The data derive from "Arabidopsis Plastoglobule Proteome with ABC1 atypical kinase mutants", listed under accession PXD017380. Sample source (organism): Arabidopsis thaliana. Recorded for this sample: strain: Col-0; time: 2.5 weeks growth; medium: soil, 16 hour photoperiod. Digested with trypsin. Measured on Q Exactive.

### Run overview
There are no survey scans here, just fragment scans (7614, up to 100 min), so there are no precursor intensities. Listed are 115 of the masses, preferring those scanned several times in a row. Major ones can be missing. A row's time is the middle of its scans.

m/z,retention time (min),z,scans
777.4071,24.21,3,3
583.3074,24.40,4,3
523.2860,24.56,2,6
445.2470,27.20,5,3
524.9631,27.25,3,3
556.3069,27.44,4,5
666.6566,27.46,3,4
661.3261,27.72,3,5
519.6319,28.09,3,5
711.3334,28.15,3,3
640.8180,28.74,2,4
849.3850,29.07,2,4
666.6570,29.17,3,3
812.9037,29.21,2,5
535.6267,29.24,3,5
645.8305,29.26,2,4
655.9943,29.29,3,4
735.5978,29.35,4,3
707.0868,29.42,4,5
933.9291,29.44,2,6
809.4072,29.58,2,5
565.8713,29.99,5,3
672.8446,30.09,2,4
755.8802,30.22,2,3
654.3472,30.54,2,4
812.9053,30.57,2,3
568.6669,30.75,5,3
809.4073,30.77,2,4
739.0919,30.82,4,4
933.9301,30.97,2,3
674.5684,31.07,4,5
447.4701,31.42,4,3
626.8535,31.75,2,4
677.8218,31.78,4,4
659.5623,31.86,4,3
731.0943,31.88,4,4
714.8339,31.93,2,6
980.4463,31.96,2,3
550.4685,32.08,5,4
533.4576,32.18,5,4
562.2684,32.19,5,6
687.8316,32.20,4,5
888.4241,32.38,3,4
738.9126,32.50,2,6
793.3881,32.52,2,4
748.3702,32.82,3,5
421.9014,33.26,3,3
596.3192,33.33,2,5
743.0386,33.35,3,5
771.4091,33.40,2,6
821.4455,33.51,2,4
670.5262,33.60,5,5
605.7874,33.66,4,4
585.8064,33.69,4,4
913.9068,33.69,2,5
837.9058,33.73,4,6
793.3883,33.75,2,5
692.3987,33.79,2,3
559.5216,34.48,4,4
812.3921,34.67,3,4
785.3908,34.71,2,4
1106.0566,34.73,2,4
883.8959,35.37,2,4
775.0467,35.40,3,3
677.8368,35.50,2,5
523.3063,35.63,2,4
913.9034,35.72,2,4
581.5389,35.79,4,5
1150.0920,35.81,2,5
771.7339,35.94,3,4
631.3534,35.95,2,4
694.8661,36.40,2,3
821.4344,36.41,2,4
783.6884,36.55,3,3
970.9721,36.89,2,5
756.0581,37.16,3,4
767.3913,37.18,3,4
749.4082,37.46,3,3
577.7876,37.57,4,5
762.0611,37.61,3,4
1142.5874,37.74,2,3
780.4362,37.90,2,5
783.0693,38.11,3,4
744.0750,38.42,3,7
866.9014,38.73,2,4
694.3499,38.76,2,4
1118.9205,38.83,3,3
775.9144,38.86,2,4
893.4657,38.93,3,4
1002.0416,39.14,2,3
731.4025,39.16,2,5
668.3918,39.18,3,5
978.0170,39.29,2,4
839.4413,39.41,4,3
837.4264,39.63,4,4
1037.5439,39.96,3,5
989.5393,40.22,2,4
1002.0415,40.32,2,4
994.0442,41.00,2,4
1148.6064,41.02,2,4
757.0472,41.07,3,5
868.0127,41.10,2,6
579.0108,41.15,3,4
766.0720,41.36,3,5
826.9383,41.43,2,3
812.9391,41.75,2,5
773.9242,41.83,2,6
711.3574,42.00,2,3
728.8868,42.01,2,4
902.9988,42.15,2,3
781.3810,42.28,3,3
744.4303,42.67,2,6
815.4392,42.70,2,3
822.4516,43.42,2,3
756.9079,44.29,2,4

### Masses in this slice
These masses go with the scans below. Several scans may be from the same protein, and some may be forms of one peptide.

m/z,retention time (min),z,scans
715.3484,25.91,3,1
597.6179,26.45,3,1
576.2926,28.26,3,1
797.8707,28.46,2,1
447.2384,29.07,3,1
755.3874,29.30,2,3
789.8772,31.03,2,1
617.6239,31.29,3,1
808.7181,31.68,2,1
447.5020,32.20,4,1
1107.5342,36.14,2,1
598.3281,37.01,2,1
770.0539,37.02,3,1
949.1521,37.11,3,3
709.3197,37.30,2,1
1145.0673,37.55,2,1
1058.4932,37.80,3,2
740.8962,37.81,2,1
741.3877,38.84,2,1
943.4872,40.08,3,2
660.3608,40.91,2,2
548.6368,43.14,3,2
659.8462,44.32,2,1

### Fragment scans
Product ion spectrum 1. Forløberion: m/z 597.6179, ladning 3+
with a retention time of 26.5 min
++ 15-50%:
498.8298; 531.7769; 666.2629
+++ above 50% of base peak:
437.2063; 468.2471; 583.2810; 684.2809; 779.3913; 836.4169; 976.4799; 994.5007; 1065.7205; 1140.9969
Leading candidate: EHVAC[Carbamidomethyl]SIGTGPVDSAYK - strong, 90%
From: 2-isopropylmalate synthase 1, chloroplastic (IPMS1, Q9LPR4)
Annotated peaks: b4 (437.2063), y4 (468.2471), y5 (583.2810), b6-H2O (666.2629), b6 (684.2809), y7 (779.3913), y8 (836.4169), y10-H2O (976.4799), y10 (994.5007)

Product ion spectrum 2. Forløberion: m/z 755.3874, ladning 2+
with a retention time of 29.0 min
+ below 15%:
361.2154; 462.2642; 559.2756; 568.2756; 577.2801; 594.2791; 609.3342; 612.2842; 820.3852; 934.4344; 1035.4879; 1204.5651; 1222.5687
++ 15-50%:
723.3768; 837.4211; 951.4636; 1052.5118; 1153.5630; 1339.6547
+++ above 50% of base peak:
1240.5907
Leading candidate: GIVSTTNNGGFTSVR - very strong, 99%
From: NAD(P)-binding Rossmann-fold superfamily protein (At4g18810, F4JRN8)
Annotated peaks: y3 (361.2154), y4 (462.2642), y11-H2O(2+) (568.2756), y11(2+) (577.2801), y5 (609.3342), y12-NH3(2+) (612.2842), y7 (723.3768), y8-NH3 (820.3852), y8 (837.4211), y9-NH3 (934.4344), y9 (951.4636), y10-NH3 (1035.4879), y10 (1052.5118), y11 (1153.5630), y12-H2O (1222.5687), y12 (1240.5907), y13 (1339.6547)

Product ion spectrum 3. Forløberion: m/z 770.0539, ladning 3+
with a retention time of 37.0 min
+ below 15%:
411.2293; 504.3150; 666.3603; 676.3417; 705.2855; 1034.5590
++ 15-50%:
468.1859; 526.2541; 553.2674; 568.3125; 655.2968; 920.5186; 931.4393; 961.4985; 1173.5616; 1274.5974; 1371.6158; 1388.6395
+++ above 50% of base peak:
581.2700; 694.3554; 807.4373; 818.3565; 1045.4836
Leading candidate: SHDQLILLNTQNLYEDYTK - very strong, 99%
From: L-ascorbate oxidase (AAO, Q8LPL3)
Annotated peaks: y3 (411.2293), b4 (468.1859), y4 (526.2541), b10(2+) (568.3125), b5 (581.2700), y5 (655.2968), a6 (666.3603), b6-H2O (676.3417), b6 (694.3554), b7 (807.4373), y6 (818.3565), b8 (920.5186), y7 (931.4393), b9 (1034.5590), y8 (1045.4836), y9 (1173.5616), y10 (1274.5974), y11-NH3 (1371.6158), y11 (1388.6395)

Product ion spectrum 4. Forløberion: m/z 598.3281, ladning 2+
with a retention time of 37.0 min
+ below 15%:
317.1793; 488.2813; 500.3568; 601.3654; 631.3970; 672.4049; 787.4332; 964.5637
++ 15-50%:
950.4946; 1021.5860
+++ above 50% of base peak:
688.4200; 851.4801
Leading candidate: SSGLYGMLIVR - very strong, 99%
From: L-ascorbate oxidase (AAO, Q8LPL3)
Annotated peaks: y4 (500.3568), y5 (631.3970), y6 (688.4200), y7 (851.4801), y8 (964.5637), y9 (1021.5860)

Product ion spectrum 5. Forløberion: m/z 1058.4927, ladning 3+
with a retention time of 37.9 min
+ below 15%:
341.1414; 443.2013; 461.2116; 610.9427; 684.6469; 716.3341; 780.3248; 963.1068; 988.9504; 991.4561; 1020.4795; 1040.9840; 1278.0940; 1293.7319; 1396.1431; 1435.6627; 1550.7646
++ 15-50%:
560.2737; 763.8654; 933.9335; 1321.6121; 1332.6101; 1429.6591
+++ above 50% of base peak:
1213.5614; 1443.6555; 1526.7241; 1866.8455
Leading candidate: STVPFSEPFTVDPENPPPEKDYNEYFK - strong, 90%
From: NAD(P)-binding Rossmann-fold superfamily protein (At4g18810, F4JRN8)
Annotated peaks: internal PFTVD (560.2737), y12(2+) (763.8654), y15(2+) (933.9335), y16(2+) (991.4561), y17(2+) (1040.9840), y20(2+) (1213.5614), y21(2+) (1278.0940), y22(2+) (1321.6121), y10 (1332.6101), y11 (1429.6591), y24(2+) (1443.6555), y12 (1526.7241), y15 (1866.8455)

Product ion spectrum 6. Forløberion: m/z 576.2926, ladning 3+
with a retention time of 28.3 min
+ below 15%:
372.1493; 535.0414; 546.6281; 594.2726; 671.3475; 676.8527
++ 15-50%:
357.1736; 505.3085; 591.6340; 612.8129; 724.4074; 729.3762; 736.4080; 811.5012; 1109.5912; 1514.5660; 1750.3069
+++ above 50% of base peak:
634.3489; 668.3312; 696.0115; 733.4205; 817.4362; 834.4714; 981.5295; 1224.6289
Leading candidate: SSSLQDQFTVETTKR - very strong, 99%
From: Probable 2-carboxy-D-arabinitol-1-phosphatase (At5g22620, Q9FNJ9)
Annotated peaks: b4-H2O (357.1736), internal QDQ (372.1493), y4 (505.3085), y10(2+) (612.8129), y5 (634.3489), y11-NH3(2+) (668.3312), y11(2+) (676.8527), y6 (733.4205), y7-NH3 (817.4362), y7 (834.4714), y8 (981.5295), y9 (1109.5912), y10 (1224.6289)

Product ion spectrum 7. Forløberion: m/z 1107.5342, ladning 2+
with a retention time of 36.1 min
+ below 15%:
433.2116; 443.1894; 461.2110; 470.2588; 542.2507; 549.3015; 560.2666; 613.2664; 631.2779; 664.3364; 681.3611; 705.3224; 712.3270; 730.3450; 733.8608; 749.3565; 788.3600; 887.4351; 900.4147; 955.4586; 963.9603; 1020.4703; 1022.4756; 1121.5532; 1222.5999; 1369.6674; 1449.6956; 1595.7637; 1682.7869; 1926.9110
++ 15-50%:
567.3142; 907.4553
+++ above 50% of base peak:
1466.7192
Relative to scan 5, the neutral mass is about 959.40 Da lighter. Shifted by that mass, divided by the ion's charge: scan 5's y11 to 470.2588 (y4 here), y12 to 567.3142 (y5 here), y15 to 907.4553 (y8 here), y20(2+) to 733.8608 (y13(2+) here), y24(2+) to 963.9603 (y17(2+) here).
Leading candidate: STVPFSEPFTVDPENPPPEK - very strong, 99%
From: NAD(P)-binding Rossmann-fold superfamily protein (At4g18810, F4JRN8)
Annotated peaks: y4 (470.2588), y5-H2O (549.3015), y5 (567.3142), y6-NH3 (664.3364), y6 (681.3611), internal PFSEPF (705.3224), b7-H2O (730.3450), y13(2+) (733.8608), y8 (907.4553), y17-NH3(2+) (955.4586), y17(2+) (963.9603), y9 (1022.4756), y10 (1121.5532), y11 (1222.5999), y12 (1369.6674), y13-NH3 (1449.6956), y13 (1466.7192), y14 (1595.7637), y15 (1682.7869), y17 (1926.9110)

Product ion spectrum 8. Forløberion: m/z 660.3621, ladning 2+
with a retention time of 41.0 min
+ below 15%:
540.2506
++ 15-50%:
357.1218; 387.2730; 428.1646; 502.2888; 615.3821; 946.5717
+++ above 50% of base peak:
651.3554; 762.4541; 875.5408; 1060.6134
Leading candidate: QMNALFLDLVR - very strong, 99%
From: Uncharacterized aarF domain-containing protein kinase At5g05200, chloroplastic (At5g05200, Q9ASX5)
Annotated peaks: b3-NH3 (357.1218), y3 (387.2730), b4-NH3 (428.1646), y4 (502.2888), b5-H2O (540.2506), y5 (615.3821), p-H2O(2+) (651.3554), y6 (762.4541), y7 (875.5408), y8 (946.5717), y9 (1060.6134)

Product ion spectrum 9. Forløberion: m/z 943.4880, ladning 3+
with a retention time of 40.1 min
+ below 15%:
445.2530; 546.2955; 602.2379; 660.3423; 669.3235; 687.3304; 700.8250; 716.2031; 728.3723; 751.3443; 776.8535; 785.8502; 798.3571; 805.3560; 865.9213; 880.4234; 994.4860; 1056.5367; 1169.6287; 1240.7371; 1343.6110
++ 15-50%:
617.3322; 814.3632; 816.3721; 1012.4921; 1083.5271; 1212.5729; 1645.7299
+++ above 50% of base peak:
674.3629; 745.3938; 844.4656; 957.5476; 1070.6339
Leading candidate: LTNGATEEPVAEMGTSGIILVAGATGGVGR - very strong, 99%
From: NAD(P)-binding Rossmann-fold superfamily protein (At4g18810, F4JRN8)
Annotated peaks: y5 (445.2530), y6 (546.2955), y7 (617.3322), b7-H2O (669.3235), y8 (674.3629), b7 (687.3304), y9-NH3 (728.3723), y9 (745.3938), b8-H2O (798.3571), b8 (816.3721), y10 (844.4656), y11 (957.5476), b10-H2O (994.4860), b10 (1012.4921), y12 (1070.6339), b11 (1083.5271), b12 (1212.5729), y14 (1240.7371), b13 (1343.6110), b17 (1645.7299)

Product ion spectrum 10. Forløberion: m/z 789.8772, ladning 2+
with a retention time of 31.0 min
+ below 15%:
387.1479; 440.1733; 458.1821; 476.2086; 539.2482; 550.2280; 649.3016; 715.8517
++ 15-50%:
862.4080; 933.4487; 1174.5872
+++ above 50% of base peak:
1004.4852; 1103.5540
Leading candidate: SDTTAVAANVVMDER - very strong, 99%
From: Uncharacterized aarF domain-containing protein kinase At5g05200, chloroplastic (At5g05200, Q9ASX5)
Annotated peaks: b4-H2O (387.1479), b5-H2O (458.1821), y4 (550.2280), y5 (649.3016), y7 (862.4080), y8 (933.4487), y9 (1004.4852), y10 (1103.5540), y11 (1174.5872)

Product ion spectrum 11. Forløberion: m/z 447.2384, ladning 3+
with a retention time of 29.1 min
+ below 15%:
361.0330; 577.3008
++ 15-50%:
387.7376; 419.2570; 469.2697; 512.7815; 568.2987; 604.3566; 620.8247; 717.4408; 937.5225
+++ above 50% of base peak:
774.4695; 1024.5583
Leading candidate: VSESYGLK[Carbamidomethyl]FPR - moderate, 70%
From: Uncharacterized aarF domain-containing protein kinase At5g05200, chloroplastic (At5g05200, Q9ASX5), if the peptide is right
Annotated peaks: y6(2+) (387.7376), y7(2+) (469.2697), y8(2+) (512.7815), y9-H2O(2+) (568.2987), y9(2+) (577.3008), y4 (604.3566), y10(2+) (620.8247), y5 (717.4408), y6 (774.4695), y7 (937.5225), y8 (1024.5583)

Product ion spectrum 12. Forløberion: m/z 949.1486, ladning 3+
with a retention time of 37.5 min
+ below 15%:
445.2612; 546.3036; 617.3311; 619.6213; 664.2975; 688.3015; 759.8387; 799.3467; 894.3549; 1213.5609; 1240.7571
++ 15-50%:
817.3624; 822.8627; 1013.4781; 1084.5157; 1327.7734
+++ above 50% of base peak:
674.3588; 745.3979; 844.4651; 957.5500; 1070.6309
Compared with scan 9, this peptide measures about 16.98 Da heavier. The peaks in common include scan 9's y6, y7, y8, y9, y10, y11, y12 and y14.
Leading candidate: LTN[Deamidated]GATEEPVAEM[Oxidation]GTSGIILVAGATGGVGR - moderate, 80%
From: NAD(P)-binding Rossmann-fold superfamily protein (At4g18810, F4JRN8), if the peptide is right
Annotated peaks: y6 (546.3036), y7 (617.3311), y8 (674.3588), y9 (745.3979), b8-H2O (799.3467), b8 (817.3624), y10 (844.4651), y11 (957.5500), b10 (1013.4781), y12 (1070.6309), b11 (1084.5157), b12 (1213.5609), y14 (1240.7571), y15 (1327.7734)

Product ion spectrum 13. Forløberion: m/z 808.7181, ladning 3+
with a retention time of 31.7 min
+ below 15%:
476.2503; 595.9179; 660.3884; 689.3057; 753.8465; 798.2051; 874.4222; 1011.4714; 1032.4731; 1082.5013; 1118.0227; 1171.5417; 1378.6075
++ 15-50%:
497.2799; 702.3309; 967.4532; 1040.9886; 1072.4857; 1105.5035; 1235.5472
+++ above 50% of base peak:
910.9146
Leading candidate: TLEFLWQEGHTAHATPEEAEK - strong, 90%
From: Proline--tRNA ligase, chloroplastic/mitochondrial (OVA6, Q9FYR6)
Annotated peaks: y6 (702.3309), y14(2+) (753.8465), y8 (874.4222), y16(2+) (910.9146), y17(2+) (967.4532), y9 (1011.4714), y18-NH3(2+) (1032.4731), y18(2+) (1040.9886), y10 (1082.5013), y19(2+) (1105.5035)

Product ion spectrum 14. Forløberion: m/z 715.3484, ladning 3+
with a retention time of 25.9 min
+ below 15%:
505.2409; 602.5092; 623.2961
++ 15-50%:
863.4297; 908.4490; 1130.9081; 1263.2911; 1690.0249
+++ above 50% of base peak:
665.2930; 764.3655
Leading candidate: VTNVVHEEANSTVVC[Carbamidomethyl]SDGVK - weak, 60%
From: Lycopene beta cyclase, chloroplastic (LCY1, Q38933), if the peptide is right
Annotated peaks: y6 (665.2930), y7 (764.3655), y8 (863.4297), b8 (908.4490)

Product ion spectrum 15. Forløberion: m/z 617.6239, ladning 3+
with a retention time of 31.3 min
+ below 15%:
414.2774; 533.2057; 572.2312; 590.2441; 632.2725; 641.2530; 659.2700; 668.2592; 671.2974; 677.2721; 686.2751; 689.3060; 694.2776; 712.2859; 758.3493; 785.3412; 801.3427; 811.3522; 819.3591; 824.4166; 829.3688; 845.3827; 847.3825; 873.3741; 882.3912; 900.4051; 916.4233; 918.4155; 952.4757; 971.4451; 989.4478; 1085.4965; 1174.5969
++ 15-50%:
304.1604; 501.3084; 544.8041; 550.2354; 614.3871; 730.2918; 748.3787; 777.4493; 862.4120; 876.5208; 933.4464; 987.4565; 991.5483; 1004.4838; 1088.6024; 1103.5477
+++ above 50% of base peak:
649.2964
Compared with scan 10, this peptide measures about 272.11 Da heavier. Shared peaks include scan 10's y4, y5, y7, y8, y9, y10 and y11.
Leading candidate: GTNSDTTAVAANVVMDER - very strong, 99%
From: Uncharacterized aarF domain-containing protein kinase At5g05200, chloroplastic (At5g05200, Q9ASX5)
Annotated peaks: y2 (304.1604), y4-NH3 (533.2057), y4 (550.2354), y5-NH3 (632.2725), y5 (649.2964), b7-H2O (659.2700), b7 (677.2721), b8-H2O (730.2918), y6 (748.3787), b9-H2O (829.3688), y7-NH3 (845.3827), b9 (847.3825), y7 (862.4120), b10-H2O (900.4051), y8-NH3 (916.4233), b10 (918.4155), y8 (933.4464), b11-H2O (971.4451), y9-NH3 (987.4565), b11 (989.4478), y9 (1004.4838), b12-H2O (1085.4965), y10 (1103.5477), y11 (1174.5969)
Another precursor seems to contribute: GSPDVYLSGPIK (2+, m/z 616.83): y6 (614.3871), y7 (777.4493), y8 (876.5208), y9 (991.5483), y10 (1088.6024)

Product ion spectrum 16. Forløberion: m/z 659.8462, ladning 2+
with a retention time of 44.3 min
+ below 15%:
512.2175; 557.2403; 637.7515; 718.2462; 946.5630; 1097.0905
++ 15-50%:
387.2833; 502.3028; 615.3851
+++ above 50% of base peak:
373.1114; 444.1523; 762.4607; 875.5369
Relative to scan 8, this peptide measures about 1.03 Da lighter. Shared peaks include that scan's y5, y6, y7 and y8.
Leading candidate: [Gln->pyro-Glu]-QM[Oxidation]NALFLDLVR - very strong, 99%
From: Uncharacterized aarF domain-containing protein kinase At5g05200, chloroplastic (At5g05200, Q9ASX5)
Annotated peaks: b3 (373.1114), b4 (444.1523), y4 (502.3028), b5 (557.2403), y5 (615.3851), y6 (762.4607), y7 (875.5369), y8 (946.5630)

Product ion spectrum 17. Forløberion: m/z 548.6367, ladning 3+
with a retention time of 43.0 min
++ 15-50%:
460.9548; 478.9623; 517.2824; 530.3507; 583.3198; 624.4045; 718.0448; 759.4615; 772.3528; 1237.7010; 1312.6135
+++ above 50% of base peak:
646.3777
Leading candidate: M[Oxidation]LGPEIDLIVADITK - weak, 60%
From: NAD(P)-binding Rossmann-fold superfamily protein (At4g18810, F4JRN8), if the peptide is right
Annotated peaks: y6 (646.3777), y7 (759.4615), b7 (772.3528)

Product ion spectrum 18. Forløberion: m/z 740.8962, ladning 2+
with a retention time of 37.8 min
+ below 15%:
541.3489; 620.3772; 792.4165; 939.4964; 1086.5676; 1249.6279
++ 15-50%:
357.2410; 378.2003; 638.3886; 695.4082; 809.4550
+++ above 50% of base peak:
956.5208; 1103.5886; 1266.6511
Leading candidate: TLYFFNGPPSPLK - very strong, 99%
From: NAD(P)-binding Rossmann-fold superfamily protein (At4g18810, F4JRN8)
Annotated peaks: b3 (378.2003), y6-H2O (620.3772), y6 (638.3886), y7 (695.4082), y8 (809.4550), y9-NH3 (939.4964), y9 (956.5208), y10-NH3 (1086.5676), y10 (1103.5886), y11-NH3 (1249.6279), y11 (1266.6511)

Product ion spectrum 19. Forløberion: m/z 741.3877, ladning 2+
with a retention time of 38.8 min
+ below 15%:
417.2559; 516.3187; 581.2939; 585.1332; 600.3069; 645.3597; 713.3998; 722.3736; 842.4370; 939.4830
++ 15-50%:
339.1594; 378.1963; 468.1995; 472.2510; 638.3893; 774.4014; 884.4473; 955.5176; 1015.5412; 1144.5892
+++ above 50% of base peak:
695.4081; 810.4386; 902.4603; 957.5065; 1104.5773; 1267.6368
Relative to scan 18, this peptide measures about 0.98 Da heavier. Recurring here: that scan's y6 and y7. Moved by the same mass: that scan's y8 to 810.4386, y9 to 957.5065, y10 to 1104.5773, y11 to 1267.6368.
Leading candidate: TLYFFN[Deamidated]GPPSPLK - very strong, 99%
From: NAD(P)-binding Rossmann-fold superfamily protein (At4g18810, F4JRN8)
Annotated peaks: y6 (638.3893), y7 (695.4081), y8 (810.4386), y9 (957.5065), y10 (1104.5773), y11 (1267.6368)

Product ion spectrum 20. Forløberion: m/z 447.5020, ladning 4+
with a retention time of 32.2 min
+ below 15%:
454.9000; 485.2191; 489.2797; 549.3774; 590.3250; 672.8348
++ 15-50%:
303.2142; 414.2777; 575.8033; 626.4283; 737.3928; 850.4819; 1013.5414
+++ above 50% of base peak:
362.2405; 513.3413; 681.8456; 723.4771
Leading candidate: IVVIPDHYIFTADKR - very strong, 99%
From: 3-isopropylmalate dehydratase large subunit, chloroplastic (IIL1, Q94AR8)
Annotated peaks: y2 (303.2142), y11(3+) (454.9000), y4 (489.2797), y9(2+) (575.8033), y5 (590.3250), y11-H2O(2+) (672.8348), y11(2+) (681.8456), y6 (737.3928), y7 (850.4819), y8 (1013.5414)

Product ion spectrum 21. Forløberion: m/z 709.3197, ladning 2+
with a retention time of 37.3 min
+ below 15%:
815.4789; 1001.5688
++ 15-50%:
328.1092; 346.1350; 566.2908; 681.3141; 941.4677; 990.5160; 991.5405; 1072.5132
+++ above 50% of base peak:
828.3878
Leading candidate: ESEMIFDYDLR - very strong, 99%
From: Probable 2-carboxy-D-arabinitol-1-phosphatase (At5g22620, Q9FNJ9)
Annotated peaks: b3-H2O (328.1092), y4 (566.2908), y5 (681.3141), y6 (828.3878), y7 (941.4677), y8 (1072.5132)

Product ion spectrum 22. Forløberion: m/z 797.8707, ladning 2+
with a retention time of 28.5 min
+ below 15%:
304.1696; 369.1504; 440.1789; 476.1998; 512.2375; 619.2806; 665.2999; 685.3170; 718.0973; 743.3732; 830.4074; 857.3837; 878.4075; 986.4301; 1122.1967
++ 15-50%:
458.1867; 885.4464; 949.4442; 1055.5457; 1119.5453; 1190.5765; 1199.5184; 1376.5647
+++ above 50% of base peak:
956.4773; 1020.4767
Relative to scan 10, the neutral mass is about 15.99 Da heavier. Moved by the same mass: scan 10's y5 to 665.2999, y7 to 878.4075, y8 to 949.4442, y9 to 1020.4767, y10 to 1119.5453.
Leading candidate: SDTTAVAANVVM[Oxidation]DER - strong, 90%
From: Uncharacterized aarF domain-containing protein kinase At5g05200, chloroplastic (At5g05200, Q9ASX5)
Annotated peaks: b5-H2O (458.1867), b5 (476.1998), y5 (665.2999), y7 (878.4075), y8-CH4SO (885.4464), y8 (949.4442), y9-CH4SO (956.4773), y9 (1020.4767), y10-CH4SO (1055.5457), y10 (1119.5453), y11 (1190.5765)

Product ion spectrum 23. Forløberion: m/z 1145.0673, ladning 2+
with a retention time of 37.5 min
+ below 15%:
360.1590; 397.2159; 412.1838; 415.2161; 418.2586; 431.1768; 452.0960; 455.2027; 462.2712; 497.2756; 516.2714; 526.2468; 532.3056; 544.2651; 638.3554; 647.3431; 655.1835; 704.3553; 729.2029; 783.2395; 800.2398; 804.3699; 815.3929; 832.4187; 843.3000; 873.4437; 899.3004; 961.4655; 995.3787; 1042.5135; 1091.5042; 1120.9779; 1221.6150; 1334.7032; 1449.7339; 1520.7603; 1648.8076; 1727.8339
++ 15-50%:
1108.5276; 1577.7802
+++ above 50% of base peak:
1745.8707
Leading candidate: ALTEEPAGADLIFEQGDNITGK - very strong, 99%
From: NAD(P)-binding Rossmann-fold superfamily protein (At4g18810, F4JRN8)
Annotated peaks: b4-H2O (397.2159), internal PAGAD (412.1838), b4 (415.2161), y4 (418.2586), b5-H2O (526.2468), y5 (532.3056), b5 (544.2651), y6 (647.3431), y7 (704.3553), y8-NH3 (815.3929), y8 (832.4187), y17(2+) (873.4437), y9 (961.4655), y10-NH3 (1091.5042), y10 (1108.5276), y11 (1221.6150), y12 (1334.7032), y13 (1449.7339), y14 (1520.7603), y15 (1577.7802), y16 (1648.8076), y17-H2O (1727.8339), y17 (1745.8707)

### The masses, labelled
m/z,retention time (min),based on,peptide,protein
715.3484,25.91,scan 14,VTNVVHEEANSTVVC[Carbamidomethyl]SDGVK (uncertain),"LCY1, if the peptide is right"
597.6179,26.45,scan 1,EHVAC[Carbamidomethyl]SIGTGPVDSAYK,IPMS1
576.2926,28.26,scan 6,SSSLQDQFTVETTKR,At5g22620
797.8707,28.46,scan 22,SDTTAVAANVVM[Oxidation]DER,At5g05200
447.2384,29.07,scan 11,VSESYGLK[Carbamidomethyl]FPR (uncertain),"At5g05200, if the peptide is right"
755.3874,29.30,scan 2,GIVSTTNNGGFTSVR,NAD(P)-binding Rossmann-fold superfamily protein (F4JRN8)
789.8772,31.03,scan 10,SDTTAVAANVVMDER,At5g05200
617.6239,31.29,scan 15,GTNSDTTAVAANVVMDER,At5g05200
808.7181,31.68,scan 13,TLEFLWQEGHTAHATPEEAEK,OVA6
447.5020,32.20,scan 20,IVVIPDHYIFTADKR,IIL1
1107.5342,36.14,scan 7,STVPFSEPFTVDPENPPPEK,NAD(P)-binding Rossmann-fold superfamily protein (F4JRN8)
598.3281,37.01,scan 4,SSGLYGMLIVR,AAO
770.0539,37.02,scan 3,SHDQLILLNTQNLYEDYTK,AAO
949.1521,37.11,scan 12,LTN[Deamidated]GATEEPVAEM[Oxidation]GTSGIILVAGATGGVGR (uncertain),"NAD(P)-binding Rossmann-fold superfamily protein (F4JRN8), if the peptide is right"
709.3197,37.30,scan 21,ESEMIFDYDLR,At5g22620
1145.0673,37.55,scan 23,ALTEEPAGADLIFEQGDNITGK,NAD(P)-binding Rossmann-fold superfamily protein (F4JRN8)
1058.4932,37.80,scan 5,STVPFSEPFTVDPENPPPEKDYNEYFK,NAD(P)-binding Rossmann-fold superfamily protein (F4JRN8)
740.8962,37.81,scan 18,TLYFFNGPPSPLK,NAD(P)-binding Rossmann-fold superfamily protein (F4JRN8)
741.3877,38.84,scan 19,TLYFFN[Deamidated]GPPSPLK,NAD(P)-binding Rossmann-fold superfamily protein (F4JRN8)
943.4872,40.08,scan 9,LTNGATEEPVAEMGTSGIILVAGATGGVGR,NAD(P)-binding Rossmann-fold superfamily protein (F4JRN8)
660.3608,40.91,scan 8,QMNALFLDLVR,At5g05200
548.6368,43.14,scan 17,M[Oxidation]LGPEIDLIVADITK (uncertain),"NAD(P)-binding Rossmann-fold superfamily protein (F4JRN8), if the peptide is right"
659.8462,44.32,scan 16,[Gln->pyro-Glu]-QM[Oxidation]NALFLDLVR,At5g05200

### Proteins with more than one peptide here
- Scans 2, 5, 7, 9, 18, 19 and 23: 6 peptides of NAD(P)-binding Rossmann-fold superfamily protein (At4g18810, F4JRN8). These scans cover residues 86-98, 107-136, 302-316, 502-523 and 551-577 of its 627 residues. Scans 12 and 17 may belong here too.
- Scans 3 and 4: 2 peptides of L-ascorbate oxidase (AAO, Q8LPL3). These scans cover residues 132-142 and 361-379 of its 573 residues.
- Scans 6 and 21: 2 peptides of Probable 2-carboxy-D-arabinitol-1-phosphatase (At5g22620, Q9FNJ9). These scans cover residues 35-49 and 118-128 of its 482 residues.
- Scans 8, 10, 15, 16 and 22: 3 peptides of Uncharacterized aarF domain-containing protein kinase At5g05200, chloroplastic (At5g05200, Q9ASX5). These scans cover residues 454-482 of its 540 residues. Scan 11 may belong here too.